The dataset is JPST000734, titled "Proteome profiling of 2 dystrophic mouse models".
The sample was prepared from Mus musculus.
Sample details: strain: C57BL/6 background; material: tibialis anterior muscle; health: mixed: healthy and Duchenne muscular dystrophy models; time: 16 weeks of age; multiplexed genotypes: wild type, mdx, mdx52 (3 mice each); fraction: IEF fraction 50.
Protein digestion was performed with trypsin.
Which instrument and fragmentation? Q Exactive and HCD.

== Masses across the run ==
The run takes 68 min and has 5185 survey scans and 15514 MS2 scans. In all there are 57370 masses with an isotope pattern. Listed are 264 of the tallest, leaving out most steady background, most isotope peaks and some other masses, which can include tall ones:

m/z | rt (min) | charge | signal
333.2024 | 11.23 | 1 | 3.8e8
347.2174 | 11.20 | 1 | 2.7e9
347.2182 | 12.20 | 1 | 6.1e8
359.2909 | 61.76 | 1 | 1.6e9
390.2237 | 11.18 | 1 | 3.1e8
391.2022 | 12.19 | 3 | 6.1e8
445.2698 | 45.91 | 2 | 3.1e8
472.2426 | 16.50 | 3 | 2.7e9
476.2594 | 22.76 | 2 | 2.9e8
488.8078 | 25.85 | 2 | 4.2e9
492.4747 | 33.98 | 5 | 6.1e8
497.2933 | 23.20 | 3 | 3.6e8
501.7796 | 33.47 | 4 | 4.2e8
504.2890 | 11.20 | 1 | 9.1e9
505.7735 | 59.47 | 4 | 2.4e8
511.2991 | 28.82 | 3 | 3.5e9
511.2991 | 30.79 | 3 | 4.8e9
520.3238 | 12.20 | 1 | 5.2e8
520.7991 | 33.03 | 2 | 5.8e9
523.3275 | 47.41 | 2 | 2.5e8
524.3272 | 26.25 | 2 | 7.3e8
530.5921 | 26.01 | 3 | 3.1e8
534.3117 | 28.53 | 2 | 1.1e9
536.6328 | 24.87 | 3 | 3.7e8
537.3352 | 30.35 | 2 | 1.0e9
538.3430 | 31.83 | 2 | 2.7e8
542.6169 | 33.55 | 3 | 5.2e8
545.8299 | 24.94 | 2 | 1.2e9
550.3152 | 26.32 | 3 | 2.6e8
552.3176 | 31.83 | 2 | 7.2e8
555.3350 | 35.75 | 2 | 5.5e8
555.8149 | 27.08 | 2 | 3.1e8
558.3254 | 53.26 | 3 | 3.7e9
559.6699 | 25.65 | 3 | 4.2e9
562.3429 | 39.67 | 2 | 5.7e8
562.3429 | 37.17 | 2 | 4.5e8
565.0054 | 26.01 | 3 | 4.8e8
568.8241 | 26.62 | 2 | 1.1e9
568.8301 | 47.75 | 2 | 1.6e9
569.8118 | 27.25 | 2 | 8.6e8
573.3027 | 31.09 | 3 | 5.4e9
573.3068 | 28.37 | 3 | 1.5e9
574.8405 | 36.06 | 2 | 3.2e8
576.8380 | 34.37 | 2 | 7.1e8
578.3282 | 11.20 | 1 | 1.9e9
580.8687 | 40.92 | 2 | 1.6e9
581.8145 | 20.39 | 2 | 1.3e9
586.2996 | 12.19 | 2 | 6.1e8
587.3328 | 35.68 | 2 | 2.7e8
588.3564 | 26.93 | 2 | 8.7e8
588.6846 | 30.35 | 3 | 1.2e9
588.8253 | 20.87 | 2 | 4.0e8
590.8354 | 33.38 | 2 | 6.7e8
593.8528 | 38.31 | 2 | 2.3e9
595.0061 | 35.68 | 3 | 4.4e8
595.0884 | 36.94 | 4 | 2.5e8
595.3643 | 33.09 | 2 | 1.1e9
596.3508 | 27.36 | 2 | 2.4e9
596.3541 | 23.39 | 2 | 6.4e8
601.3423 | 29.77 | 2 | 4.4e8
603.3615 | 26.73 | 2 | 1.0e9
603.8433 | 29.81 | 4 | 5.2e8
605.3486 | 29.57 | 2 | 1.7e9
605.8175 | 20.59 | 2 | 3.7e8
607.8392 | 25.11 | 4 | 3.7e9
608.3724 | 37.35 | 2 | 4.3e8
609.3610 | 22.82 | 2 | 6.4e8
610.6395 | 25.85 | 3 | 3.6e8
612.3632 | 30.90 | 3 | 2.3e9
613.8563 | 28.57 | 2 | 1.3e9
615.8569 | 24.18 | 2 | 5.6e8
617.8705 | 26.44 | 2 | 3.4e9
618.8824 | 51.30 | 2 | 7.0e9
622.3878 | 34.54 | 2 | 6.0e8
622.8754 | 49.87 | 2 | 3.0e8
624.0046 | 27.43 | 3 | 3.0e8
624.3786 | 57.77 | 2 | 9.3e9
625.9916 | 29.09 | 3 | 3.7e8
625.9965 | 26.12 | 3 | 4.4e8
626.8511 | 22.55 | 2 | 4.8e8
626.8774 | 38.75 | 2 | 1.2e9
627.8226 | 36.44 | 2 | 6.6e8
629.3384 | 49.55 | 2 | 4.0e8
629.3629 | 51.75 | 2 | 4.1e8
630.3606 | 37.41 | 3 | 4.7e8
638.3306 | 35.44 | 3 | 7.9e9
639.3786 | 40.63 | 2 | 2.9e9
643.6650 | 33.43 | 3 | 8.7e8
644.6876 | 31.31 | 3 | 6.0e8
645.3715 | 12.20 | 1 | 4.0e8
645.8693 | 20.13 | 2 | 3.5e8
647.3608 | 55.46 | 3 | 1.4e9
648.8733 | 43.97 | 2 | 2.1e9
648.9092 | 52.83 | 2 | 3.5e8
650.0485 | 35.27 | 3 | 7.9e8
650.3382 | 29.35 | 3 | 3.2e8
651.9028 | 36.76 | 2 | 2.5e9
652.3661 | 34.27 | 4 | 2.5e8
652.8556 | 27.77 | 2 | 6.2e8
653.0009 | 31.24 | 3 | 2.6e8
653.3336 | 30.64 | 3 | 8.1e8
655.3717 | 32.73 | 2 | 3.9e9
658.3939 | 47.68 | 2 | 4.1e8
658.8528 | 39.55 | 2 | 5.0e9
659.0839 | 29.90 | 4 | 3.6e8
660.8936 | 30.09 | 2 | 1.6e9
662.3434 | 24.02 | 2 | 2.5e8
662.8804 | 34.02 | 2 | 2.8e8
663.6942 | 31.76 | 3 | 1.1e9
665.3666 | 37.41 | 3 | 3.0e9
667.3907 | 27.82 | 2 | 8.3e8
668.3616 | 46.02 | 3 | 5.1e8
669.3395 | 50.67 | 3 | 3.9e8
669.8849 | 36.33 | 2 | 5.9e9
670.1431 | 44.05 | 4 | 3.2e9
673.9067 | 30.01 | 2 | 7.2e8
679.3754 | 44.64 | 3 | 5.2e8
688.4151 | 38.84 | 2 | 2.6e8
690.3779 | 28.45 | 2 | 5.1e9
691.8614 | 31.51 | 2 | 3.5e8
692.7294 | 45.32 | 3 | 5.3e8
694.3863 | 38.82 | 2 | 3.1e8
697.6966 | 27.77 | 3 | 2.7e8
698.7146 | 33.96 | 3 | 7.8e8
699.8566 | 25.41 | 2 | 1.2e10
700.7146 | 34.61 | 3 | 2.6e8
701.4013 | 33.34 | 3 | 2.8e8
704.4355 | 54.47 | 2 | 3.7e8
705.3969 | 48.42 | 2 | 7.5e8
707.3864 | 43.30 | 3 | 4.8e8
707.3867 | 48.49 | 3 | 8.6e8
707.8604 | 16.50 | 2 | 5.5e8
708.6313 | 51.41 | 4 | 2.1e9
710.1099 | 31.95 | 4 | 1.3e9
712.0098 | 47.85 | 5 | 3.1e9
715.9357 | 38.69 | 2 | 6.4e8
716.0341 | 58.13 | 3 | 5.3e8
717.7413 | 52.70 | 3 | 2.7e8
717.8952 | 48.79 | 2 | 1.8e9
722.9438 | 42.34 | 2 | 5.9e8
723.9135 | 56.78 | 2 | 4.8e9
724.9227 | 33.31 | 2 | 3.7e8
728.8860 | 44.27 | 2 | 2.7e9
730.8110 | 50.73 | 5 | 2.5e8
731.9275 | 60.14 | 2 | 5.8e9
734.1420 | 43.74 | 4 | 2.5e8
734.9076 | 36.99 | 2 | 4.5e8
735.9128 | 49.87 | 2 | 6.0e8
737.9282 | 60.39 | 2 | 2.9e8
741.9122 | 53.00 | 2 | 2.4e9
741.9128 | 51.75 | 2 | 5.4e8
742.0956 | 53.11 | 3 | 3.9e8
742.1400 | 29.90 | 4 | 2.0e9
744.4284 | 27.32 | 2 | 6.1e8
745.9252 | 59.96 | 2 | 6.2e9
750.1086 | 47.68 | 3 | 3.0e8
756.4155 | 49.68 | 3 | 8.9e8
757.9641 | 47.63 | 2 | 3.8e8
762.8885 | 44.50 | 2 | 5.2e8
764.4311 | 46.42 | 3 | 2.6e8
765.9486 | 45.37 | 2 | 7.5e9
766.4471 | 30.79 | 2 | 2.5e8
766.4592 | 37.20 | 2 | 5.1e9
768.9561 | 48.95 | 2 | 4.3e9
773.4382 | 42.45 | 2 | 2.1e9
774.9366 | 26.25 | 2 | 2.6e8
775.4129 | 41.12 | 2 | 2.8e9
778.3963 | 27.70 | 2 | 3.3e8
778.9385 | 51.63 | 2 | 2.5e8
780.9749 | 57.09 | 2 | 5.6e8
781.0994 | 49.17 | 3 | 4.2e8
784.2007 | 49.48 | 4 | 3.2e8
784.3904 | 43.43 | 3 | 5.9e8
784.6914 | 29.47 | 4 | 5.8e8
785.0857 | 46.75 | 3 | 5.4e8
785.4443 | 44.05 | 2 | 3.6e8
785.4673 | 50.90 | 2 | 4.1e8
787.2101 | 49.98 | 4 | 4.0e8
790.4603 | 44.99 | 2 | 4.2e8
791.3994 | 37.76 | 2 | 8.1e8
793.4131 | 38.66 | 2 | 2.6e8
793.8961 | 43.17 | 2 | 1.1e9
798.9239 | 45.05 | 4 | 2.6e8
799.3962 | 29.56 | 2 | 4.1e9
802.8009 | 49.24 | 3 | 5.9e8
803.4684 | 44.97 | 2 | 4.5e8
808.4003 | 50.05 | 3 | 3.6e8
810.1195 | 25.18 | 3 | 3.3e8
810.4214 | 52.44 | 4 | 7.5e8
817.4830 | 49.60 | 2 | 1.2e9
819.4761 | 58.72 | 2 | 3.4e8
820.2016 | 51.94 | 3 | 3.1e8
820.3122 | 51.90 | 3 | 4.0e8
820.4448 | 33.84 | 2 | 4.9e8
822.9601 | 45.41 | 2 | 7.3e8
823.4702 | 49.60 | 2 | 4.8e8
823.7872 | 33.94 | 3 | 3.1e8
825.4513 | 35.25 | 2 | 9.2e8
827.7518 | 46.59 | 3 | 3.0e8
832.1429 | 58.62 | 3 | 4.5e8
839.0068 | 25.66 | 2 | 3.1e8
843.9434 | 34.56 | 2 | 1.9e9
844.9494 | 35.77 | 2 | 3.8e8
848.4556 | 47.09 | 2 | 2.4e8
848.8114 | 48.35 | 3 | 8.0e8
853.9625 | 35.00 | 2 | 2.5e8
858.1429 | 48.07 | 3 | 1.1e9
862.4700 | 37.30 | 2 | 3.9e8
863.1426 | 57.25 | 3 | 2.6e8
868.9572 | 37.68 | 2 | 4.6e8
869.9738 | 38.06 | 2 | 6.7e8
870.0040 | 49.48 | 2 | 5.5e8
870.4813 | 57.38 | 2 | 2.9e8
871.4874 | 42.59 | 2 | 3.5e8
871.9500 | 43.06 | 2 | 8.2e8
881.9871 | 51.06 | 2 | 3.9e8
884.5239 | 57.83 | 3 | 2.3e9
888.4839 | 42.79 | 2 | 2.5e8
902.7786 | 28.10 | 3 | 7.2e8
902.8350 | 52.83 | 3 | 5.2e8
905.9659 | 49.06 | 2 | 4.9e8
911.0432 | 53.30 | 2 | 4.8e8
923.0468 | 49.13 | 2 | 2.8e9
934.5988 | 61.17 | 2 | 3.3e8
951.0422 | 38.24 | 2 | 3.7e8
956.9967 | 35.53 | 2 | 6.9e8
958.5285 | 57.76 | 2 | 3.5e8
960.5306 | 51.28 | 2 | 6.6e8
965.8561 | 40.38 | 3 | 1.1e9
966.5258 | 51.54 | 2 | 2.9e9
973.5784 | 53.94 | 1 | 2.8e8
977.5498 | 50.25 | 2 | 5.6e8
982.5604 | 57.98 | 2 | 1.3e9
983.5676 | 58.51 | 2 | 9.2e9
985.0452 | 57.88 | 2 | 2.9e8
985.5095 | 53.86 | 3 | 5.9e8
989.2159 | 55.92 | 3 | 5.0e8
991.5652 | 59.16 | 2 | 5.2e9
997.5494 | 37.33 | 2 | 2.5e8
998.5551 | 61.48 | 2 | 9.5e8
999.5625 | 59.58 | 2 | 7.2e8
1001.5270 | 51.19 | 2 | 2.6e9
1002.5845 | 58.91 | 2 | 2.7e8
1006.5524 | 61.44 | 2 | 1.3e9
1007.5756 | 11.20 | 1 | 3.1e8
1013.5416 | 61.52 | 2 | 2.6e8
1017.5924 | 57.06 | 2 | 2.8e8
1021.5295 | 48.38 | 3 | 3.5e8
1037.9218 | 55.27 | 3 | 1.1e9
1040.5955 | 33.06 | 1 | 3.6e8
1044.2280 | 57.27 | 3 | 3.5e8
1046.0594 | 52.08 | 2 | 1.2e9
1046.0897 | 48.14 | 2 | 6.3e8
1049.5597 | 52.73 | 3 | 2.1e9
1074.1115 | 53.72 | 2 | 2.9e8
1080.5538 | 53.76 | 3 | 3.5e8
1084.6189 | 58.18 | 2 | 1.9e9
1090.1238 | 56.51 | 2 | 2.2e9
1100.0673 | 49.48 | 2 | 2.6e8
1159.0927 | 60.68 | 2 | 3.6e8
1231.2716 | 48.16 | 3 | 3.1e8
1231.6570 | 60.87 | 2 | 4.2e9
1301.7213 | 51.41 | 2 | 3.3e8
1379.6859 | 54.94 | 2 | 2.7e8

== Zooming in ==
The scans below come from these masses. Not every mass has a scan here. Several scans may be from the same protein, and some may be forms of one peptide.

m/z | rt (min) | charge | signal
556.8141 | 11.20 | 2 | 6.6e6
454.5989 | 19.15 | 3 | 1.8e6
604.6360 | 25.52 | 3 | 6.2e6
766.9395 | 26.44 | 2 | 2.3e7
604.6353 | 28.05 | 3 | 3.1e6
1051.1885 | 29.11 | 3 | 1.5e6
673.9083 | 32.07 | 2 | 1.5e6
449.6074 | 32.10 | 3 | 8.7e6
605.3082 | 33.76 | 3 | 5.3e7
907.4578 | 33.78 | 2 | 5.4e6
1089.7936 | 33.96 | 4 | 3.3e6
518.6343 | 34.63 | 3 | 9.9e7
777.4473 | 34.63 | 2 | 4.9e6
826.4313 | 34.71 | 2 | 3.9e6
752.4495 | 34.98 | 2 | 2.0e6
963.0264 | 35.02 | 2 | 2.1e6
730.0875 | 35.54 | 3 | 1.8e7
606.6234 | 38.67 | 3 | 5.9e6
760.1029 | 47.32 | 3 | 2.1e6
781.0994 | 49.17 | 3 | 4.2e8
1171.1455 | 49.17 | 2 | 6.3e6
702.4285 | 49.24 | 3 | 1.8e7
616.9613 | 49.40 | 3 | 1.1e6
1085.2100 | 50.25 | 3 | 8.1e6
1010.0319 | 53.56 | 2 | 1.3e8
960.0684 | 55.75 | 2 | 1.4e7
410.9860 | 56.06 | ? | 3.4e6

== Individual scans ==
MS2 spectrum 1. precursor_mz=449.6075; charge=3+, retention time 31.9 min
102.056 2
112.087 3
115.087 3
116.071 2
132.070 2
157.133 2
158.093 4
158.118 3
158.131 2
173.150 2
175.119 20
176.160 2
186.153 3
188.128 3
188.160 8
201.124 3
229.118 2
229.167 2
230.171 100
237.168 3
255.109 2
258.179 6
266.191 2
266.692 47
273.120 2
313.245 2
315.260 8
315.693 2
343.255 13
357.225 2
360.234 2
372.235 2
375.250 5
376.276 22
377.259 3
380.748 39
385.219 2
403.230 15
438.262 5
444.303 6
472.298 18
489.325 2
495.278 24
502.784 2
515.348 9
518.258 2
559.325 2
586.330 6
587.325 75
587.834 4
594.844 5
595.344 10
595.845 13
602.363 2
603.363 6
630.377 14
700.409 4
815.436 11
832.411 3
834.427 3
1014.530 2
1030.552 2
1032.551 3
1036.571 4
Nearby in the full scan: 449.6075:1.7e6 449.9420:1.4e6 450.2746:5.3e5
Peptide: [TMT6plex]-LEDIDRK[TMT6plex] (confidence 99%)
Source protein: Signal transducing adapter molecule 1 (Stam, P70297)
Ion assignments: 102.056: E immonium, 112.087: R-NH3 immonium, 201.124: int(DI-CO), 229.118: int(DI), 230.171: tag ion, 258.179: y2-NH3++, 266.692: y2++, 315.260: a1, 315.693: y3-NH3++, 343.255: b1, 372.235: y4-NH3++, 376.276: y1, 380.748: y4++, 385.219: int(IDR), 438.262: y5++, 444.303: a2, 472.298: b2, 502.784: y6++, 515.348: y2-NH3, 559.325: a3, 587.325: b3, 630.377: y3-NH3, 700.409: b4, 815.436: b5

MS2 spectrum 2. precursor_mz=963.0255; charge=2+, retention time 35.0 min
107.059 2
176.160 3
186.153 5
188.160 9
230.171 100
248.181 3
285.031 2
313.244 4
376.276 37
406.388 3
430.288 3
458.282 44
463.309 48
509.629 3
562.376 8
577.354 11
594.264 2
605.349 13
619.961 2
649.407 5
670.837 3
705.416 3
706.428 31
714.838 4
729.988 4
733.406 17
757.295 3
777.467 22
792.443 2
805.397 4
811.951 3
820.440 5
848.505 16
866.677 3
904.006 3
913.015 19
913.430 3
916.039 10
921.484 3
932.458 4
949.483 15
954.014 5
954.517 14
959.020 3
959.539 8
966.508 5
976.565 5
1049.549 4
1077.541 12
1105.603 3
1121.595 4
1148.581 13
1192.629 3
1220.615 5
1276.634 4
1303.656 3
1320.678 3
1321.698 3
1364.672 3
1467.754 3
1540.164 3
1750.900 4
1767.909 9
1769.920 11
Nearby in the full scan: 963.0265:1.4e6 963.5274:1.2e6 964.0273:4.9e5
Peptide: [TMT6plex]-K[Succinyl]FQSEQAAGSVSK[TMT6plex] (confidence 90%)
Source protein: Mitochondrial fission 1 protein (Fis1, Q9CQ92)
Ion assignments: 230.171: tag ion, 376.276: y1, 430.288: a1, 458.282: b1, 463.309: y2, 562.376: y3, 577.354: a2, 605.349: b2, 649.407: y4, 705.416: a3, 706.428: y5, 733.406: b3, 777.467: y6, 792.443: a4, 820.440: b4, 848.505: y7, 921.484: a5, 932.458: b5-NH3, 949.483: b5, 954.014: precursor-H2O++, 954.517: precursor-NH3++, 959.539: y8-NH3, 976.565: y8, 1049.549: a6, 1077.541: b6, 1105.603: y9, 1148.581: b7, 1192.629: y10, 1276.634: b9, 1303.656: y11-NH3, 1467.754: y12

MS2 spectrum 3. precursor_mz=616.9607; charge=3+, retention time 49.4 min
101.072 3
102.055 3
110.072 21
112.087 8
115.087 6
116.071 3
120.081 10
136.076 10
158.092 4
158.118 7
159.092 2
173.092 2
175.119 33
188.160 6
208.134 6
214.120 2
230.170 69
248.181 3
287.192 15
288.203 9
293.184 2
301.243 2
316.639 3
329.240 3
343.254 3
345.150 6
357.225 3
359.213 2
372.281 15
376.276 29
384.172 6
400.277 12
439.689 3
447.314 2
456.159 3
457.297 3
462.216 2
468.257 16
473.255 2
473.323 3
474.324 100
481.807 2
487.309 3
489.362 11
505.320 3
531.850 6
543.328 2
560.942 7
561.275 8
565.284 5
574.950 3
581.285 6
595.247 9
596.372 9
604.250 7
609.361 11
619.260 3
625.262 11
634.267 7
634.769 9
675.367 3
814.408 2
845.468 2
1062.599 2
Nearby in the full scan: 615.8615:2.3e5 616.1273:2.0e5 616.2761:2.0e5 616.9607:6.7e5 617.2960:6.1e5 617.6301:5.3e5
Peptide: unassigned

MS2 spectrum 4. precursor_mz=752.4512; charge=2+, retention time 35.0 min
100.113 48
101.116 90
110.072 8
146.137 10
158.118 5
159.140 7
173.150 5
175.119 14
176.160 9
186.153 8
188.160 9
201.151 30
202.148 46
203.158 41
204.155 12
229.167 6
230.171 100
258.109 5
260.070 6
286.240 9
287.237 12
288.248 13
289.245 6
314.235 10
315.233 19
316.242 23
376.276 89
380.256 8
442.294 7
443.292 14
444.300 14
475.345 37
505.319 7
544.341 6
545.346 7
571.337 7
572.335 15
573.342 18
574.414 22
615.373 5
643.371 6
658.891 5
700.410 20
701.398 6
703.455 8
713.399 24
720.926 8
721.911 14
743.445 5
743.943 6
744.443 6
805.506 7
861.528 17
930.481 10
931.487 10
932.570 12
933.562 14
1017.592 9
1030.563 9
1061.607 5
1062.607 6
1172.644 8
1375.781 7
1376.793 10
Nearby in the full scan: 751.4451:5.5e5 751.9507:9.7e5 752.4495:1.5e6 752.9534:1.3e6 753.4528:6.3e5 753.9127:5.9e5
Peptide: no reliable match

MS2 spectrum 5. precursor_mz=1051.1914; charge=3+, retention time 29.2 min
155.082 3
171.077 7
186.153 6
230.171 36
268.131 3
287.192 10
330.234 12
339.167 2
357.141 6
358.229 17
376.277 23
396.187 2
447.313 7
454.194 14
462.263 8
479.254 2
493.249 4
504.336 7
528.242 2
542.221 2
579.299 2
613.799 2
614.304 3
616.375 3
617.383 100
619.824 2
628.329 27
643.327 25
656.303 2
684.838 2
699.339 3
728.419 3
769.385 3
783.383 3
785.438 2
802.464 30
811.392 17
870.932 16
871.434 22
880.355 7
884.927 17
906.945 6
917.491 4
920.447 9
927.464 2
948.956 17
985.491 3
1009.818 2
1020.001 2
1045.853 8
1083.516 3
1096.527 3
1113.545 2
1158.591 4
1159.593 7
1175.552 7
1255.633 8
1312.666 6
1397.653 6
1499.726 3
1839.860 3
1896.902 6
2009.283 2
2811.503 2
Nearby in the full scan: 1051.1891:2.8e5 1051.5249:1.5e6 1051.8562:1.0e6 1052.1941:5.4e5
Peptide: [TMT6plex]-GAP[Oxidation]GDRGEAGP[Oxidation]P[Oxidation]GPAGFAGPP[Oxidation]GADGQP[Oxidation]GAK[TMT6plex] (confidence 65%) or [TMT6plex]-GAP[Oxidation]GDRGEAGPP[Oxidation]GP[Oxidation]AGFAGPP[Oxidation]GADGQP[Oxidation]GAK[TMT6plex] (confidence 5%)
The doubt is over which residue is modified.
Source protein: Collagen alpha-1(I) chain (Col1a1, P11087), if the peptide is right
Ion assignments, assuming the first: 155.082: int(GP), 171.077: int(P[Oxidation]G), 230.171: tag ion, 268.131: int(P[Oxidation]GP), 287.192: b1, 330.234: a2, 339.167: int(P[Oxidation]GPA), 357.141: int(AP[Oxidation]GD), 358.229: b2, 376.277: y1, 396.187: int(P[Oxidation]GPAG), 447.313: y2, 454.194: int(PP[Oxidation]GAD), 493.249: b8++, 504.336: y3, 542.221: int(P[Oxidation]GADGQ), 613.799: b11++, 614.304: b11++ 13C, 617.383: y4, 628.329: y11++, 643.327: b5, 728.419: y5-NH3, 785.438: y6-NH3, 802.464: y6, 811.392: b16++, 884.927: b17++, 917.491: y7, 920.447: b18++, 948.956: b19++, 985.491: b8, 1020.001: y20++, 1096.527: b10-NH3, 1113.545: b10, 1158.591: y10, 1175.552: b24++, 1312.666: y12, 1397.653: y28++, 1896.902: b19

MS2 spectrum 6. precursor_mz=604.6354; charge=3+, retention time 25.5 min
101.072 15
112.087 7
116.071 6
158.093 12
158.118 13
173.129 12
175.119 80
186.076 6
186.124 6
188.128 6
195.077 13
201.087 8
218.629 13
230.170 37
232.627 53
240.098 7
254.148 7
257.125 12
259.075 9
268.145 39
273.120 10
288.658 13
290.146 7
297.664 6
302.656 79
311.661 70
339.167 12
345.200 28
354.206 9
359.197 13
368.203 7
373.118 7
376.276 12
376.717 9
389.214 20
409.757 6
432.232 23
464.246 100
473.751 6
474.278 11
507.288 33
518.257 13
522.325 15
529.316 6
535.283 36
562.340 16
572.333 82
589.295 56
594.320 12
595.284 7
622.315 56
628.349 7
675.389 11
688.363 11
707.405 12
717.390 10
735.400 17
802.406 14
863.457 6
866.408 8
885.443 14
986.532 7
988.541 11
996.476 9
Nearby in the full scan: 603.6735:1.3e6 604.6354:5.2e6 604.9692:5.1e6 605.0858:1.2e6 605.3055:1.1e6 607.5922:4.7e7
Peptide: [TMT6plex]-D[Dehydrated]HASIQM[Oxidation]NVAEVDR (confidence 50%)
Source protein: Small ribosomal subunit protein eS21 (Rps21, Q9CQR2), if the peptide is right
Ion assignments: 101.072: Q immonium, 112.087: R-NH3 immonium, 158.093: y1-NH3, 175.119: y1, 201.087: int(AE), 230.170: tag ion, 232.627: b2++, 268.145: b3++, 273.120: y2-NH3, 290.146: y2, 302.656: b4-H2O++, 311.661: b4++, 359.197: b5-H2O++, 368.203: b5++, 389.214: y3, 432.232: b6++, 464.246: b2, 507.288: a3, 518.257: y4, 535.283: b3, 589.295: y5, 594.320: a4, 622.315: b4, 688.363: y6, 707.405: a5, 717.390: b5-H2O, 735.400: b5, 802.406: y7, 863.457: b6, 885.443: y8-CH4SO

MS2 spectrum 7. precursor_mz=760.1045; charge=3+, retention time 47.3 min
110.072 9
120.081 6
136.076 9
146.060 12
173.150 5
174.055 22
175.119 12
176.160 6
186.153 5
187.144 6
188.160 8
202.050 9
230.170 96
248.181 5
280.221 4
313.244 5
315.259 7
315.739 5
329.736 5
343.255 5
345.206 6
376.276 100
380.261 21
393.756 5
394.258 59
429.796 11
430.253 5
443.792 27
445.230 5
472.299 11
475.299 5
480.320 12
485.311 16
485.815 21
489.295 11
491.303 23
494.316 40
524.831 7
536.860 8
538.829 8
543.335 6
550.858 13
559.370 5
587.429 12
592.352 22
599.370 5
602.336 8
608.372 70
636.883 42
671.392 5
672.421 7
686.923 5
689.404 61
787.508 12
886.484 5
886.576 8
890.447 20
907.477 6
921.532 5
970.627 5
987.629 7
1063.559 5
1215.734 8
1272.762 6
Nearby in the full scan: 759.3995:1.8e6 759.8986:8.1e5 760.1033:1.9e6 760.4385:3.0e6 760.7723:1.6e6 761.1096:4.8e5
Peptide: [TMT6plex]-K[TMT6plex]AEVTLDGVW[Dioxidation]PTDK[TMT6plex] (confidence 90%)
Source protein: Nuclear pore complex protein Nup98-Nup96 (Nup98, Q6PFD9)
Ion assignments: 230.170: tag ion, 329.736: b2++, 345.206: y4++, 376.276: y1, 394.258: b3++, 443.792: b4++, 445.230: y5-H2O++, 485.311: b5-H2O++, 491.303: y2, 494.316: b5++, 550.858: b6++, 587.429: b1, 592.352: y3, 599.370: b7-H2O++, 608.372: b7++, 636.883: b8++, 671.392: y4-H2O, 689.404: y4, 787.508: b3, 886.576: b4, 890.447: y5-NH3, 907.477: y5, 987.629: b5, 1063.559: y7, 1215.734: b7, 1272.762: b8

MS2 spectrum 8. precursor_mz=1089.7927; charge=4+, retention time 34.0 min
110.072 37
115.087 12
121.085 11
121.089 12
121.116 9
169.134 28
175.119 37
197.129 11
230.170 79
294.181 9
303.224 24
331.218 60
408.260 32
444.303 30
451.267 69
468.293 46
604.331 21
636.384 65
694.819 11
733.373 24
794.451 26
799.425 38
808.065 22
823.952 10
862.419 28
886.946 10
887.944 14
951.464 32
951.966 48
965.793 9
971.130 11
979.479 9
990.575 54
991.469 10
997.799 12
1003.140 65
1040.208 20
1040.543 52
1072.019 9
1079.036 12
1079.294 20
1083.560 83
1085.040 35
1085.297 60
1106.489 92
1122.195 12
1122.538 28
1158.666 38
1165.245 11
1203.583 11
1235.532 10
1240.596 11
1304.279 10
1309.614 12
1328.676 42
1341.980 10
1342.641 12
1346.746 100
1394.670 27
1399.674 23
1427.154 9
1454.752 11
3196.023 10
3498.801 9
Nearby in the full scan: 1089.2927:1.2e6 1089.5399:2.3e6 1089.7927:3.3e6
Peptide: [TMT6plex]-TLC[Carbamidomethyl]EEEDEGHIRPQQAAARPSSAEDTSPAPVSAPAPPVR picked at isotope +3 (confidence 65%) or [TMT6plex]-TLC[Carbamidomethyl]EEEDEGHIRPQ[Deamidated]QAAARPSSAEDTSPAPVSAPAPPVR picked at isotope +2 (confidence 10%) or [TMT6plex]-TLC[Carbamidomethyl]EEEDEGHIRPQQ[Deamidated]AAARPSSAEDTSPAPVSAPAPPVR picked at isotope +2 (confidence 10%)
Either deamidation, or the instrument picked a heavier isotope.
Source protein: EH domain binding protein 1-like 1 (Ehbp1l1, E9QP49)
Ion assignments, assuming the first: 110.072: H immonium, 169.134: int(PV-CO), 175.119: y1, 197.129: int(PV), 230.170: tag ion, 294.181: int(PPV), 303.224: a1, 331.218: b1, 444.303: b2, 451.267: y4-NH3, 468.293: y4, 604.331: b3, 636.384: y6, 733.373: b4, 794.451: y8, 862.419: b5, 990.575: y10, 991.469: b6, 1003.140: b25+++, 1040.208: y31+++, 1040.543: y31+++ 13C, 1106.489: b7, 1158.666: y12, 1235.532: b8, 1346.746: y14

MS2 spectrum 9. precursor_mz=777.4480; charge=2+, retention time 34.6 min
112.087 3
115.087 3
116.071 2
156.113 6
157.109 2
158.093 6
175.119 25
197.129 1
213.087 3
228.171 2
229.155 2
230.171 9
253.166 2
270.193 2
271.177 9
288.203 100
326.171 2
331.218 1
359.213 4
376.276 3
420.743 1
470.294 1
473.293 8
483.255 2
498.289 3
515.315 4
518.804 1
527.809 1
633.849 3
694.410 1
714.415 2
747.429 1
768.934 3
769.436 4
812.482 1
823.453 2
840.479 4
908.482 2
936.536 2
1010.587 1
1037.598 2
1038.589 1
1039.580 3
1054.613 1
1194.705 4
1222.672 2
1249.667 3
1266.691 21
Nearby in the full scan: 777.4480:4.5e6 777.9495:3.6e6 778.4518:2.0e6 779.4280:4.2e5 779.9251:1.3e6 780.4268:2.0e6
Peptide: [TMT6plex]-ERPVELTPDLR (confidence 99%)
Source protein: Transforming, acidic coiled-coil containing protein 2 (Tacc2, E9Q8T1)
Ion assignments: 112.087: R-NH3 immonium, 157.109: y1-H2O, 158.093: y1-NH3, 175.119: y1, 197.129: int(PV), 213.087: int(PD), 230.171: tag ion, 270.193: y2-H2O, 271.177: y2-NH3, 288.203: y2, 326.171: int(PVE), 331.218: a1, 359.213: b1, 420.743: b5++, 483.255: y4-NH3, 498.289: b2-NH3, 515.315: b2, 518.804: b7-H2O++, 527.809: b7++, 633.849: b9++, 694.410: b4-NH3, 714.415: y6, 768.934: precursor-NH3++, 769.436: precursor-NH3++ 13C, 812.482: a5, 823.453: b5-NH3, 840.479: b5, 936.536: b6-NH3, 1039.580: y9, 1054.613: b7, 1249.667: b9-NH3, 1266.691: b9

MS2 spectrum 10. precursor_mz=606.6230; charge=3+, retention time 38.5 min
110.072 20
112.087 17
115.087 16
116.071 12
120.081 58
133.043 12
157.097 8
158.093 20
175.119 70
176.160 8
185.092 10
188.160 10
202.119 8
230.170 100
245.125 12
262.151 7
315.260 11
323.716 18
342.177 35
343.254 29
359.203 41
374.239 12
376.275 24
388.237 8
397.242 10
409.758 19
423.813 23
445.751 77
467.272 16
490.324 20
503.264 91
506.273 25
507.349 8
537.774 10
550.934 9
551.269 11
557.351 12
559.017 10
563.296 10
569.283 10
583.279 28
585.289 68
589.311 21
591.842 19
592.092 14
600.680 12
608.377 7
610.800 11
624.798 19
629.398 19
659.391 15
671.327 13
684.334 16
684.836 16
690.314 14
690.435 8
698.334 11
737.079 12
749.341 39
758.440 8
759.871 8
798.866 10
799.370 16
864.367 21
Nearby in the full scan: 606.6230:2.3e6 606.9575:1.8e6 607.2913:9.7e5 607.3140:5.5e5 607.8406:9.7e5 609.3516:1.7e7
Peptide: [TMT6plex]-LFREDDC[Carbamidomethyl]M[Oxidation]FPSR (confidence 99%)
Source protein: Protein O-glucosyltransferase 1 (Poglut1, Q8BYB9)
Ion assignments: 112.087: R-NH3 immonium, 120.081: F immonium, 133.043: C(cam) immonium, 157.097: int(PS-CO), 158.093: y1-NH3, 175.119: y1, 185.092: int(PS), 230.170: tag ion, 245.125: y2-NH3, 262.151: y2, 315.260: a1, 323.716: b3++, 342.177: y3-NH3, 343.254: b1, 359.203: y3, 388.237: b4++, 445.751: b5++, 490.324: b2, 503.264: b6++, 506.273: y4, 583.279: b7++, 585.289: precursor-CH4SO+++, 589.311: y5-CH4SO, 629.398: b3-NH3, 749.341: y6-CH4SO, 758.440: b4-NH3, 864.367: y7-CH4SO

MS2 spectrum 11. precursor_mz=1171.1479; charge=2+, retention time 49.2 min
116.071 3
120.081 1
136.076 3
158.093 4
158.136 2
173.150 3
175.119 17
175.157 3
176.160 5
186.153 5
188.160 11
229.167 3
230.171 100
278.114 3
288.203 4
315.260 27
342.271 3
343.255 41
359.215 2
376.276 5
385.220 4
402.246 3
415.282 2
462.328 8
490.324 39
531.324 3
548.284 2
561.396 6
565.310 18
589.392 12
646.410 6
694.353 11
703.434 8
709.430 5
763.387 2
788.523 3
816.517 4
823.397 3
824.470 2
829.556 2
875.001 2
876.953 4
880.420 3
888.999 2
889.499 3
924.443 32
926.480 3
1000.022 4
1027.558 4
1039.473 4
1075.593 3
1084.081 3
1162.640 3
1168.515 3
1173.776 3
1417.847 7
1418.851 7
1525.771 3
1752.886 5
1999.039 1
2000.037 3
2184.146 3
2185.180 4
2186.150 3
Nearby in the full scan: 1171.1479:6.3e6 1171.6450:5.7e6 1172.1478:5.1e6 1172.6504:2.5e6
Peptide: [TMT6plex]-IFVGGIK[TMT6plex]EDTEEYNLR (confidence 99%)
Source protein: Heterogeneous nuclear ribonucleoprotein A3 (Hnrnpa3, Q8BG05)
Ion assignments: 120.081: F immonium, 136.076: Y immonium, 158.093: y1-NH3, 175.119: y1, 230.171: tag ion, 278.114: int(YN), 288.203: y2, 315.260: a1, 343.255: b1, 385.220: y3-NH3, 402.246: y3, 462.328: a2, 490.324: b2, 548.284: y4-NH3, 561.396: a3, 565.310: y4, 589.392: b3, 646.410: b4, 694.353: y5, 703.434: b5, 709.430: b9++, 763.387: y10++, 788.523: a6, 816.517: b6, 823.397: y6, 824.470: b11++, 876.953: y13++, 888.999: b12++, 889.499: b12++ 13C, 924.443: y7, 926.480: y14++, 1000.022: y15++, 1039.473: y8, 1084.081: b15++, 1162.640: precursor-NH3++, 1168.515: y9, 1173.776: b7, 1417.847: b9, 1418.851: b9 13C, 1525.771: y10, 1752.886: y13, 1999.039: y15, 2000.037: y15 13C

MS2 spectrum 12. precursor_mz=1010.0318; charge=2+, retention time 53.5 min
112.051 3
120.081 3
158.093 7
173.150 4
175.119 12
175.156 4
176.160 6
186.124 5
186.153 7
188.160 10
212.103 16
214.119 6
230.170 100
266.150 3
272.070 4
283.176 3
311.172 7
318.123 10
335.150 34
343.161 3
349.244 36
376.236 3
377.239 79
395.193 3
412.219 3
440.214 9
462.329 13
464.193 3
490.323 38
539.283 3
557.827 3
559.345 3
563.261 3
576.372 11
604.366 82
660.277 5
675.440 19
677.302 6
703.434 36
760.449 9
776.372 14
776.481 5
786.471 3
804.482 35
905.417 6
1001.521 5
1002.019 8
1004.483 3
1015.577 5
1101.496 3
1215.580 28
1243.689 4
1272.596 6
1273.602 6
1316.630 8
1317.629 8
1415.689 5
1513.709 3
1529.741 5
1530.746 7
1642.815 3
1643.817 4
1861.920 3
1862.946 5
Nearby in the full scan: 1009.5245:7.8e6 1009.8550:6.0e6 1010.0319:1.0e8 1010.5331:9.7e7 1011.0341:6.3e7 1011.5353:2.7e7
Peptide: [TMT6plex]-FLNVTPNVEVNVEC[Carbamidomethyl]R (confidence 99%)
Source protein: Sodium/potassium-transporting ATPase subunit beta-2 (Atp1b2, P14231)
Ion assignments: 120.081: F immonium, 158.093: y1-NH3, 175.119: y1, 186.124: int(NV-CO), 212.103: int(PN), 214.119: int(NV), 230.170: tag ion, 311.172: int(PNV), 318.123: y2-NH3, 335.150: y2, 343.161: int(NVE), 349.244: a1, 377.239: b1, 412.219: int(NVTP), 440.214: int(PNVE), 462.329: a2, 464.193: y3, 490.323: b2, 539.283: int(PNVEV), 563.261: y4, 576.372: a3, 604.366: b3, 660.277: y5-NH3, 675.440: a4, 677.302: y5, 703.434: b4, 776.372: y6, 786.471: b5-H2O, 804.482: b5, 905.417: y7, 1001.521: precursor-NH3++, 1002.019: precursor-NH3++ 13C, 1004.483: y8, 1015.577: b7, 1101.496: y9-NH3, 1215.580: y10, 1243.689: b9, 1316.630: y11, 1317.629: y11 13C, 1415.689: y12, 1529.741: y13, 1530.746: y13 13C, 1642.815: y14, 1643.817: y14 13C

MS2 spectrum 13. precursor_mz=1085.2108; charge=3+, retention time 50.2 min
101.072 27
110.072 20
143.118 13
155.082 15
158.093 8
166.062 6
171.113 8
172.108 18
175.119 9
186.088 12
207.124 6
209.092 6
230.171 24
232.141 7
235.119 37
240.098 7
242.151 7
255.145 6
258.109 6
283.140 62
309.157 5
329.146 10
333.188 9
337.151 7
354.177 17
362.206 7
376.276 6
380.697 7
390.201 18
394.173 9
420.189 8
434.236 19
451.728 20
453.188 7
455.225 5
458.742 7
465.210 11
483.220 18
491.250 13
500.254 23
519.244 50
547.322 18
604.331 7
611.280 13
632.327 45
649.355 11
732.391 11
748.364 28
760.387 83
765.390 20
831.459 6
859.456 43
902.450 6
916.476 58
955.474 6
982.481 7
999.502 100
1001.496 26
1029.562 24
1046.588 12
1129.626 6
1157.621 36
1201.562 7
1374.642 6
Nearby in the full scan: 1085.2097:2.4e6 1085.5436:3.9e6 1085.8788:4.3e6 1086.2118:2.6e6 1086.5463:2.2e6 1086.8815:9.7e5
Peptide: [TMT6plex]-C[Carbamidomethyl]ELQVGLQPGQAEQLTASDPHW[Dioxidation]LTTGR (confidence 90%)
Source protein: Damage-control phosphatase ARMT1 (Armt1, A6H630)
Ion assignments: 101.072: Q immonium, 110.072: H immonium, 143.118: int(GL-CO), 155.082: int(PG), 158.093: y1-NH3, 171.113: int(GL), 175.119: y1, 186.088: int(GQ), 207.124: int(PH-CO), 230.171: tag ion, 232.141: y2, 235.119: int(PH), 240.098: int(EQ-H2O), 242.151: int(LQ), 258.109: int(EQ), 283.140: int(QPG), 329.146: int(QAE), 333.188: y3, 354.177: int(PGQA), 362.206: a1, 390.201: b1, 434.236: y4, 451.728: y7++, 453.188: int(PHW[Dioxidation]), 483.220: int(PGQAE), 491.250: a2, 500.254: y8++, 519.244: b2, 547.322: y5, 604.331: a3, 611.280: int(PGQAEQ), 632.327: b3, 732.391: a4, 748.364: y6-NH3, 760.387: b4, 765.390: y6, 831.459: a5, 859.456: b5, 902.450: y7, 916.476: b6, 955.474: y26+++, 982.481: y8-NH3, 999.502: y8, 1029.562: b7, 1129.626: a8, 1157.621: b8, 1201.562: y10

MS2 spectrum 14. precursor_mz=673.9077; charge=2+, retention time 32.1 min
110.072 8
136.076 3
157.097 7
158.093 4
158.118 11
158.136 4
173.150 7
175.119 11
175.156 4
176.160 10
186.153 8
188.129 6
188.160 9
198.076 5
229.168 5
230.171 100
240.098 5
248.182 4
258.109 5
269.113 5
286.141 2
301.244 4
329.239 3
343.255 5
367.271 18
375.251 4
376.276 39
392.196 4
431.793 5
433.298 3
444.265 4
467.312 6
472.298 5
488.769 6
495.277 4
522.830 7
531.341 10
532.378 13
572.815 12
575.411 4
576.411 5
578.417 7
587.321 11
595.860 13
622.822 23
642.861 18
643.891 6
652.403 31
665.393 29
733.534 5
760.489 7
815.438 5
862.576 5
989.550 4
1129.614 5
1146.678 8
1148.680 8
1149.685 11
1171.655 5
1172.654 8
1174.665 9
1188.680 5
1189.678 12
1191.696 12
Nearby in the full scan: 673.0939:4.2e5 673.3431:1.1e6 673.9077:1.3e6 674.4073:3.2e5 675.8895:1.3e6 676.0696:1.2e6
Same neutral mass as scan 1, at another charge and at about the same time. Shared peaks include that scan's b1, b2, b3, b5 and y1.
Peptide: [TMT6plex]-LEDIDRK[TMT6plex] (confidence 60%) or [TMT6plex]-VEELDRK[TMT6plex] (confidence 30%)
More than one sequence is compatible with the scan.
Source protein: Signal transducing adapter molecule 1 (Stam, P70297), if the peptide is right
Ion assignments, assuming the first: 230.171: tag ion, 343.255: b1, 376.276: y1, 472.298: b2, 532.378: y2, 587.321: b3, 665.393: precursor-NH3++, 760.489: y4, 815.438: b5

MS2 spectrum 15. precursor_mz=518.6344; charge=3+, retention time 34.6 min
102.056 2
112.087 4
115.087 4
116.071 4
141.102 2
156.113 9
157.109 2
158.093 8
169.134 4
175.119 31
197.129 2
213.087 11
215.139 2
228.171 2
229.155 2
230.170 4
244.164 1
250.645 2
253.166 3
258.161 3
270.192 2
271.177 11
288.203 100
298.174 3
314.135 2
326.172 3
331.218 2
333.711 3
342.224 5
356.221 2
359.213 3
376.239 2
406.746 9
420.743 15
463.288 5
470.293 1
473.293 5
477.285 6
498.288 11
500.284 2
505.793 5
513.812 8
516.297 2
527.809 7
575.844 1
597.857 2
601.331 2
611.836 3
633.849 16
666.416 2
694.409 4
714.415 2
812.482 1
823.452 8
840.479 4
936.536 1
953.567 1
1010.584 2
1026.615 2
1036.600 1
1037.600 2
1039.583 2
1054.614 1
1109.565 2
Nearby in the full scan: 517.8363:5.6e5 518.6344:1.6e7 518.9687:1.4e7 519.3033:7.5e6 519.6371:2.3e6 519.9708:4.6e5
Same neutral mass as scan 9, at another charge and at about the same time. The peaks in common include that scan's b5++, b7, b7++, b9++, y1, y2, y6 and y9.
Peptide: [TMT6plex]-ERPVELTPDLR (confidence 99%)
Source protein: Transforming, acidic coiled-coil containing protein 2 (Tacc2, E9Q8T1)
Ion assignments: 102.056: E immonium, 112.087: R-NH3 immonium, 157.109: y1-H2O, 158.093: y1-NH3, 169.134: int(PV-CO), 175.119: y1, 197.129: int(PV), 213.087: int(PD), 215.139: int(LT), 230.170: tag ion, 250.645: y4++, 258.161: b2++, 270.192: y2-H2O, 271.177: y2-NH3, 288.203: y2, 298.174: b3-NH3++, 314.135: int(TPD), 326.172: int(PVE), 331.218: a1, 356.221: b4++, 359.213: b1, 420.743: b5++, 477.285: b6++, 498.288: b2-NH3, 500.284: y4, 527.809: b7++, 601.331: y5, 633.849: b9++, 694.409: b4-NH3, 714.415: y6, 812.482: a5, 823.452: b5-NH3, 840.479: b5, 936.536: b6-NH3, 953.567: b6, 1026.615: a7, 1036.600: b7-H2O, 1037.600: b7-H2O 13C, 1039.583: y9, 1054.614: b7

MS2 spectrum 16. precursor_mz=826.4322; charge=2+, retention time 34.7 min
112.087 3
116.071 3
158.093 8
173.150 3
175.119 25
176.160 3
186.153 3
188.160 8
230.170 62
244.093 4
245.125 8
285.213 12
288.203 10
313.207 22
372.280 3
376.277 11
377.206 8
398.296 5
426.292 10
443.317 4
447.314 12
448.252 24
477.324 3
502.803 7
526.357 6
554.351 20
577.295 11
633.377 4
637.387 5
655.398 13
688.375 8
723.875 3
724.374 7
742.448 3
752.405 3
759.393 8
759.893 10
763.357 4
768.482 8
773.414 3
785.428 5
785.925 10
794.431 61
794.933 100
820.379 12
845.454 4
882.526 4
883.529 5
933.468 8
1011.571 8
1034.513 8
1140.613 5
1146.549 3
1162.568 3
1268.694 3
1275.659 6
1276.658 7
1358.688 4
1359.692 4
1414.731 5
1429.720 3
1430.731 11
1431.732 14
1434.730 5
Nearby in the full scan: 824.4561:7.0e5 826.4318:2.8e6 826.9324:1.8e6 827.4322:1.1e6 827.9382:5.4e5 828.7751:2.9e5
Peptide: [TMT6plex]-M[Oxidation]LQTLGGEESVSR (confidence 99%)
Source protein: General transcription factor 3C polypeptide 5 (Gtf3c5, Q8R2T8)
Ion assignments: 112.087: R-NH3 immonium, 158.093: y1-NH3, 175.119: y1, 230.170: tag ion, 245.125: y2-NH3, 377.206: b1, 426.292: b2-CH4SO, 448.252: y4, 554.351: b3-CH4SO, 577.295: y5, 655.398: b4-CH4SO, 763.357: y7, 768.482: b5-CH4SO, 794.431: precursor-CH4SO++, 794.933: precursor-CH4SO++ 13C, 820.379: y8, 882.526: b7-CH4SO, 933.468: y9, 1011.571: b8-CH4SO, 1034.513: y10, 1140.613: b9-CH4SO, 1162.568: y11, 1275.659: y12, 1276.658: y12 13C

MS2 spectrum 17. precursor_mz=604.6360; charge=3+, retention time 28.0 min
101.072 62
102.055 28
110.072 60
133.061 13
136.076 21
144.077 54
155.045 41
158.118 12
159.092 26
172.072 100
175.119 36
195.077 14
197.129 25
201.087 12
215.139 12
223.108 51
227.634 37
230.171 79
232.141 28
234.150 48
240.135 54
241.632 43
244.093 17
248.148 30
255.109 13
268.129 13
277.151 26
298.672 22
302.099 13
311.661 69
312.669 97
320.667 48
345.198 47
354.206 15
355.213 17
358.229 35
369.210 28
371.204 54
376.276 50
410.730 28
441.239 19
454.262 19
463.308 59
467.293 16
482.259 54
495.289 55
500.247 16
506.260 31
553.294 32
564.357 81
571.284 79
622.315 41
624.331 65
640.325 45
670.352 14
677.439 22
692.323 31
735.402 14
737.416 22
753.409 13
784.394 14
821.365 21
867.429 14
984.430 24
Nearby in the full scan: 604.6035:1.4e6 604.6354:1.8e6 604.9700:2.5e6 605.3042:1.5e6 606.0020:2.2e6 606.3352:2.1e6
Peptide: [TMT6plex]-DHASIQM[Oxidation]NVAEVD[Dehydrated]R (confidence 90%)
Source protein: Small ribosomal subunit protein eS21 (Rps21, Q9CQR2)
Ion assignments: 101.072: Q immonium, 102.055: E immonium, 110.072: H immonium, 175.119: y1, 230.171: tag ion, 241.632: b2++, 255.109: y2-NH3, 277.151: b3++, 311.661: b4-H2O++, 320.667: b4++, 345.198: b1, 371.204: y3, 441.239: b6++, 454.262: a2, 482.259: b2, 500.247: y4, 553.294: b3, 571.284: y5, 622.315: b4-H2O, 640.325: b4, 670.352: y6, 735.402: b5-H2O, 753.409: b5, 784.394: y7, 867.429: y8-CH4SO

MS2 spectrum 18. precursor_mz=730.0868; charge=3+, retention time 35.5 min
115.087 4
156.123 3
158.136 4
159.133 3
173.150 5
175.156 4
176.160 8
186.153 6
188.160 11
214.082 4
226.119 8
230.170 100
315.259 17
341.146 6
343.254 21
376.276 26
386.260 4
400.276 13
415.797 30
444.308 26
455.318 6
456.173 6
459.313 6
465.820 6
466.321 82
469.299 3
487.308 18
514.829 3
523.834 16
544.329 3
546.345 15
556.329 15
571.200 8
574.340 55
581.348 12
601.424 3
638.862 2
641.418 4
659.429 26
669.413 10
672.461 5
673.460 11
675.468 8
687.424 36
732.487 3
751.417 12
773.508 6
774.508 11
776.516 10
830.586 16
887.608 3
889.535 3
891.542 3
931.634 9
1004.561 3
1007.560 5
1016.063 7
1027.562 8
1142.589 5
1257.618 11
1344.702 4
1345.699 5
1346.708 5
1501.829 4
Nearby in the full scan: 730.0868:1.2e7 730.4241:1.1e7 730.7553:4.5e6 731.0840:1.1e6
Peptide: [TMT6plex]-LGSSLPQDDDTPK[TMT6plex]K[TMT6plex] (confidence 99%)
Source protein: Transforming, acidic coiled-coil containing protein 2 (Tacc2, E9Q8T1)
Ion assignments: 226.119: int(PQ), 230.170: tag ion, 315.259: a1, 341.146: int(PQD), 343.254: b1, 376.276: y1, 400.276: b2, 415.797: y3++, 455.318: int(PK[TMT6plex]), 456.173: int(PQDD), 459.313: a3, 466.321: y4++, 469.299: b3-H2O, 487.308: b3, 514.829: y5-H2O++, 523.834: y5++, 546.345: a4, 556.329: b4-H2O, 571.200: int(PQDDD), 574.340: b4, 581.348: y6++, 638.862: y7++, 659.429: a5, 669.413: b5-H2O, 687.424: b5, 751.417: y9++, 830.586: y3, 931.634: y4, 1027.562: b8, 1142.589: b9, 1257.618: b10, 1501.829: y9

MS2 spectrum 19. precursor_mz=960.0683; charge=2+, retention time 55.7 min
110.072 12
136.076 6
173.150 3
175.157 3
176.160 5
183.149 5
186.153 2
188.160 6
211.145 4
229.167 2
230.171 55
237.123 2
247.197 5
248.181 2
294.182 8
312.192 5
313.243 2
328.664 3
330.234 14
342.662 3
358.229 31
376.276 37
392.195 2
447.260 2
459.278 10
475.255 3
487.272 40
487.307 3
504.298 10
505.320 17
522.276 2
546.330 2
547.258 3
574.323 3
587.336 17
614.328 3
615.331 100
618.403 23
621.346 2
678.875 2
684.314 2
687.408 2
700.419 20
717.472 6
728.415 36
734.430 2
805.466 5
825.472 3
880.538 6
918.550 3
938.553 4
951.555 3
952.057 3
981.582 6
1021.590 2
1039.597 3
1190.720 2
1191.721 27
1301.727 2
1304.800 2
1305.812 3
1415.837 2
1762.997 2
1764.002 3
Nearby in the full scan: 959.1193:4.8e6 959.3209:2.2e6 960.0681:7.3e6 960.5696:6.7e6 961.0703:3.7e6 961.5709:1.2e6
Peptide: [TMT6plex]-QEQIPLTYVLEK[TMT6plex] (confidence 99%)
Source protein: Metalloendopeptidase OMA1, mitochondrial (Oma1, Q9D8H7)
Ion assignments: 136.076: Y immonium, 183.149: int(IP-CO), 211.145: int(IP), 230.171: tag ion, 294.182: int(PLT-H2O), 312.192: int(PLT), 330.234: a1, 358.229: b1, 376.276: y1, 459.278: a2, 475.255: int(PLTY), 487.272: b2, 487.307: y2-H2O, 505.320: y2, 574.323: int(PLTYV), 587.336: a3, 615.331: b3, 618.403: y3, 687.408: int(PLTYVL), 700.419: a4, 717.472: y4, 728.415: b4, 825.472: b5, 880.538: y5, 938.553: b6, 951.555: precursor-NH3++, 952.057: precursor-NH3++ 13C, 981.582: y6, 1021.590: b7-H2O, 1039.597: b7, 1191.721: y8, 1301.727: b9, 1304.800: y9, 1305.812: y9 13C, 1415.837: y10-NH3

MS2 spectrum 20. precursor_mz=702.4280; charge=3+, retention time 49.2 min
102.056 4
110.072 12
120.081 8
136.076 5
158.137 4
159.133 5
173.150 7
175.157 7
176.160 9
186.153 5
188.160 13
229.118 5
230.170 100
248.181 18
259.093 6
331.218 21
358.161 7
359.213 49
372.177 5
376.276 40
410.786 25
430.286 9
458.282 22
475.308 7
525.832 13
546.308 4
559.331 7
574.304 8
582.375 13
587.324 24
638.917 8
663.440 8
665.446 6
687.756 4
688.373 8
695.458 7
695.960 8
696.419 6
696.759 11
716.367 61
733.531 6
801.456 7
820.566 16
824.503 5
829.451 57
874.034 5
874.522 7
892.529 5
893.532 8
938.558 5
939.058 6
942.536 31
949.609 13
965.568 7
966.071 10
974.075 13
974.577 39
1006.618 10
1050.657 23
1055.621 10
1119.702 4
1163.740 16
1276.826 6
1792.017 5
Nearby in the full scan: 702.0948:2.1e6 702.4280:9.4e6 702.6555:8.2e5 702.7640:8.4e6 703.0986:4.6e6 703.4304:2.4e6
Peptide: [TMT6plex]-EVEELILTESK[TMT6plex]K[TMT6plex] (confidence 99%)
Source protein: Apoptosis inhibitor 5 (Api5, O35841)
Ion assignments: 102.056: E immonium, 229.118: int(VE), 230.170: tag ion, 259.093: int(EE), 331.218: a1, 358.161: int(VEE), 359.213: b1, 372.177: int(EEL), 376.276: y1, 410.786: y3++, 430.286: a2, 458.282: b2, 475.308: y4++, 525.832: y5++, 559.331: a3, 582.375: y6++, 587.324: b3, 638.917: y7++, 688.373: a4, 695.458: y8++, 695.960: y8++ 13C, 696.419: precursor-H2O+++, 696.759: precursor-NH3+++, 716.367: b4, 733.531: y2, 801.456: a5, 820.566: y3, 824.503: y10++, 829.451: b5, 874.034: y11++, 942.536: b6, 949.609: y4, 1050.657: y5, 1055.621: b7, 1163.740: y6, 1276.826: y7

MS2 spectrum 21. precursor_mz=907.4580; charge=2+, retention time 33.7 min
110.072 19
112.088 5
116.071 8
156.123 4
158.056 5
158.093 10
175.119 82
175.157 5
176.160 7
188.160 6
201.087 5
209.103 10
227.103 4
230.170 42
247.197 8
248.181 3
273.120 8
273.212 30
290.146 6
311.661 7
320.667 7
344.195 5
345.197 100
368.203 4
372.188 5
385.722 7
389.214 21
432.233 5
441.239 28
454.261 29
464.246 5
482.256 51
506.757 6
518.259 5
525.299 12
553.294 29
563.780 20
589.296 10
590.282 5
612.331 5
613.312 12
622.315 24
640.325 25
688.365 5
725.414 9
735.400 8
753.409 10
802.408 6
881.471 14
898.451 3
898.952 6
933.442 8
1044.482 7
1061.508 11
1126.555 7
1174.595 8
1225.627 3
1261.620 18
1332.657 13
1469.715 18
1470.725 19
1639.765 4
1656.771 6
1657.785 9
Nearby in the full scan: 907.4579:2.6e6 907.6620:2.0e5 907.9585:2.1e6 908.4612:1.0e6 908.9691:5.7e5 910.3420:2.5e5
Compared with scan 17, this peptide measures about 2.02 Da heavier. Shared peaks include that scan's b1, b2, b3, b4, b5 and y1.
Peptide: [TMT6plex]-DHASIQMNVAEVDR (confidence 99%)
Source protein: Small ribosomal subunit protein eS21 (Rps21, Q9CQR2)
Ion assignments: 110.072: H immonium, 112.088: R-NH3 immonium, 158.093: y1-NH3, 175.119: y1, 201.087: int(AE), 209.103: int(HA), 230.170: tag ion, 273.120: y2-NH3, 290.146: y2, 345.197: b1, 372.188: y3-NH3, 389.214: y3, 454.261: a2, 464.246: b2-H2O, 482.256: b2, 506.757: b7++, 518.259: y4, 525.299: a3, 553.294: b3, 563.780: b8++, 589.296: y5, 612.331: a4, 613.312: b9++, 622.315: b4-H2O, 640.325: b4, 688.365: y6, 725.414: a5, 735.400: b5-H2O, 753.409: b5, 802.408: y7, 881.471: b6, 898.451: precursor-H2O++, 898.952: precursor-NH3++, 933.442: y8, 1044.482: y9-NH3, 1061.508: y9, 1126.555: b8, 1174.595: y10, 1225.627: b9, 1261.620: y11, 1332.657: y12, 1469.715: y13, 1470.725: y13 13C

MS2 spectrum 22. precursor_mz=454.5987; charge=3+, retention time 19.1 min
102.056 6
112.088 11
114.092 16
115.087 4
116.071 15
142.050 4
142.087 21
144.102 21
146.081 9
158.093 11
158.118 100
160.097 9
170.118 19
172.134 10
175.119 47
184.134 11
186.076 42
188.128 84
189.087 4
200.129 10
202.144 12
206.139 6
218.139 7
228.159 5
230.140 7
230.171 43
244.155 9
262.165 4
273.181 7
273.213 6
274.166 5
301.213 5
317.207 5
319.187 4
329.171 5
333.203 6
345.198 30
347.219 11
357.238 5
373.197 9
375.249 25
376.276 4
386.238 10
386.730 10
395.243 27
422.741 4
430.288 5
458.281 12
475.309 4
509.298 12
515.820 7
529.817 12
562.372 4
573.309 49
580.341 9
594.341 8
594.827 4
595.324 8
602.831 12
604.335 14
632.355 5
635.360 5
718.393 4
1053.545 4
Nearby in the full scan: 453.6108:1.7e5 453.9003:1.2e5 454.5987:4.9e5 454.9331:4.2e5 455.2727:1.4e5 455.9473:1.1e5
Peptide: [TMT6plex]-DLDQK[TMT6plex]ER (confidence 50%)
Source protein: EH domain binding protein 1-like 1 (Ehbp1l1, E9QP49), if the peptide is right
Ion assignments: 102.056: E immonium, 112.088: R-NH3 immonium, 158.093: y1-NH3, 175.119: y1, 230.171: tag ion, 345.198: b1, 386.238: y4-H2O++, 386.730: y4-NH3++, 395.243: y4++, 430.288: a2, 458.281: b2, 509.298: y6++, 529.817: b5++, 573.309: b3, 594.341: b6++

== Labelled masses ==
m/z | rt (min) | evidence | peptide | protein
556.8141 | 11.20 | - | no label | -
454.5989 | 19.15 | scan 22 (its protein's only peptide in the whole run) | [TMT6plex]-DLDQK[TMT6plex]ER (uncertain) | Ehbp1l1, if the peptide is right (rests on one peptide)
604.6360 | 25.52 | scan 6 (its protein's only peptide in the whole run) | [TMT6plex]-D[Dehydrated]HASIQM[Oxidation]NVAEVDR (uncertain) | Rps21, if the peptide is right (rests on one peptide)
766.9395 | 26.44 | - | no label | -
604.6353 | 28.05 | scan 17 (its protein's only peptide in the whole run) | [TMT6plex]-DHASIQM[Oxidation]NVAEVD[Dehydrated]R | Rps21 (rests on one peptide)
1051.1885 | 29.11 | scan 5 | [TMT6plex]-GAP[Oxidation]GDRGEAGP[Oxidation]P[Oxidation]GPAGFAGPP[Oxidation]GADGQP[Oxidation]GAK[TMT6plex] (uncertain) | Col1a1, if the peptide is right
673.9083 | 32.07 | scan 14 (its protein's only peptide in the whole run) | [TMT6plex]-LEDIDRK[TMT6plex] (uncertain) | Stam, if the peptide is right (rests on one peptide)
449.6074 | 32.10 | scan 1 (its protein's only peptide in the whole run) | [TMT6plex]-LEDIDRK[TMT6plex] | Stam (rests on one peptide)
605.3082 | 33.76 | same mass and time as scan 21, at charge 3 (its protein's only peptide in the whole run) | [TMT6plex]-DHASIQMNVAEVDR | Rps21 (rests on one peptide)
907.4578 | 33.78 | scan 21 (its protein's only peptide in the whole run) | [TMT6plex]-DHASIQMNVAEVDR | Rps21 (rests on one peptide)
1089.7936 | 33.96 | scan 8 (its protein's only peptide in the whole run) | [TMT6plex]-TLC[Carbamidomethyl]EEEDEGHIRPQQAAARPSSAEDTSPAPVSAPAPPVR picked at isotope +3 (uncertain) | Ehbp1l1 (rests on one peptide)
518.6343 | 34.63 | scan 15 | [TMT6plex]-ERPVELTPDLR | Tacc2
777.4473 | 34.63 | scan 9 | [TMT6plex]-ERPVELTPDLR | Tacc2
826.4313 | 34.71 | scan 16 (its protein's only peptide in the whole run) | [TMT6plex]-M[Oxidation]LQTLGGEESVSR | Gtf3c5 (rests on one peptide)
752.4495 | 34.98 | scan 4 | no label | -
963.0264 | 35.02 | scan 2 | [TMT6plex]-K[Succinyl]FQSEQAAGSVSK[TMT6plex] | Fis1
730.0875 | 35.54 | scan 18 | [TMT6plex]-LGSSLPQDDDTPK[TMT6plex]K[TMT6plex] | Tacc2
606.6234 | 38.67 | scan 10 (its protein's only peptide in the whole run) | [TMT6plex]-LFREDDC[Carbamidomethyl]M[Oxidation]FPSR | Poglut1 (rests on one peptide)
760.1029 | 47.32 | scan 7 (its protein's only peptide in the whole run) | [TMT6plex]-K[TMT6plex]AEVTLDGVW[Dioxidation]PTDK[TMT6plex] | Nup98 (rests on one peptide)
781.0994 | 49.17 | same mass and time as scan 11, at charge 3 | [TMT6plex]-IFVGGIK[TMT6plex]EDTEEYNLR | Hnrnpa3
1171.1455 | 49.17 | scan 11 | [TMT6plex]-IFVGGIK[TMT6plex]EDTEEYNLR | Hnrnpa3
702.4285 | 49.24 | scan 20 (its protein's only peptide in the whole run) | [TMT6plex]-EVEELILTESK[TMT6plex]K[TMT6plex] | Api5 (rests on one peptide)
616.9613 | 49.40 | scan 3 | no label | -
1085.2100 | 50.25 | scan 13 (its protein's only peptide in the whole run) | [TMT6plex]-C[Carbamidomethyl]ELQVGLQPGQAEQLTASDPHW[Dioxidation]LTTGR | Armt1 (rests on one peptide)
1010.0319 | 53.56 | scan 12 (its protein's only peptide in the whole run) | [TMT6plex]-FLNVTPNVEVNVEC[Carbamidomethyl]R | Atp1b2 (rests on one peptide)
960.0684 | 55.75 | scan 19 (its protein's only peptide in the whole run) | [TMT6plex]-QEQIPLTYVLEK[TMT6plex] | Oma1 (rests on one peptide)
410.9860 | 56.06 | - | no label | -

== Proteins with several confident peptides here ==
- Scans 9, 15 and 18: 2 peptides of Transforming, acidic coiled-coil containing protein 2 (Tacc2, E9Q8T1). These scans cover residues 1315-1325 and 2462-2475 of its 2879 residues.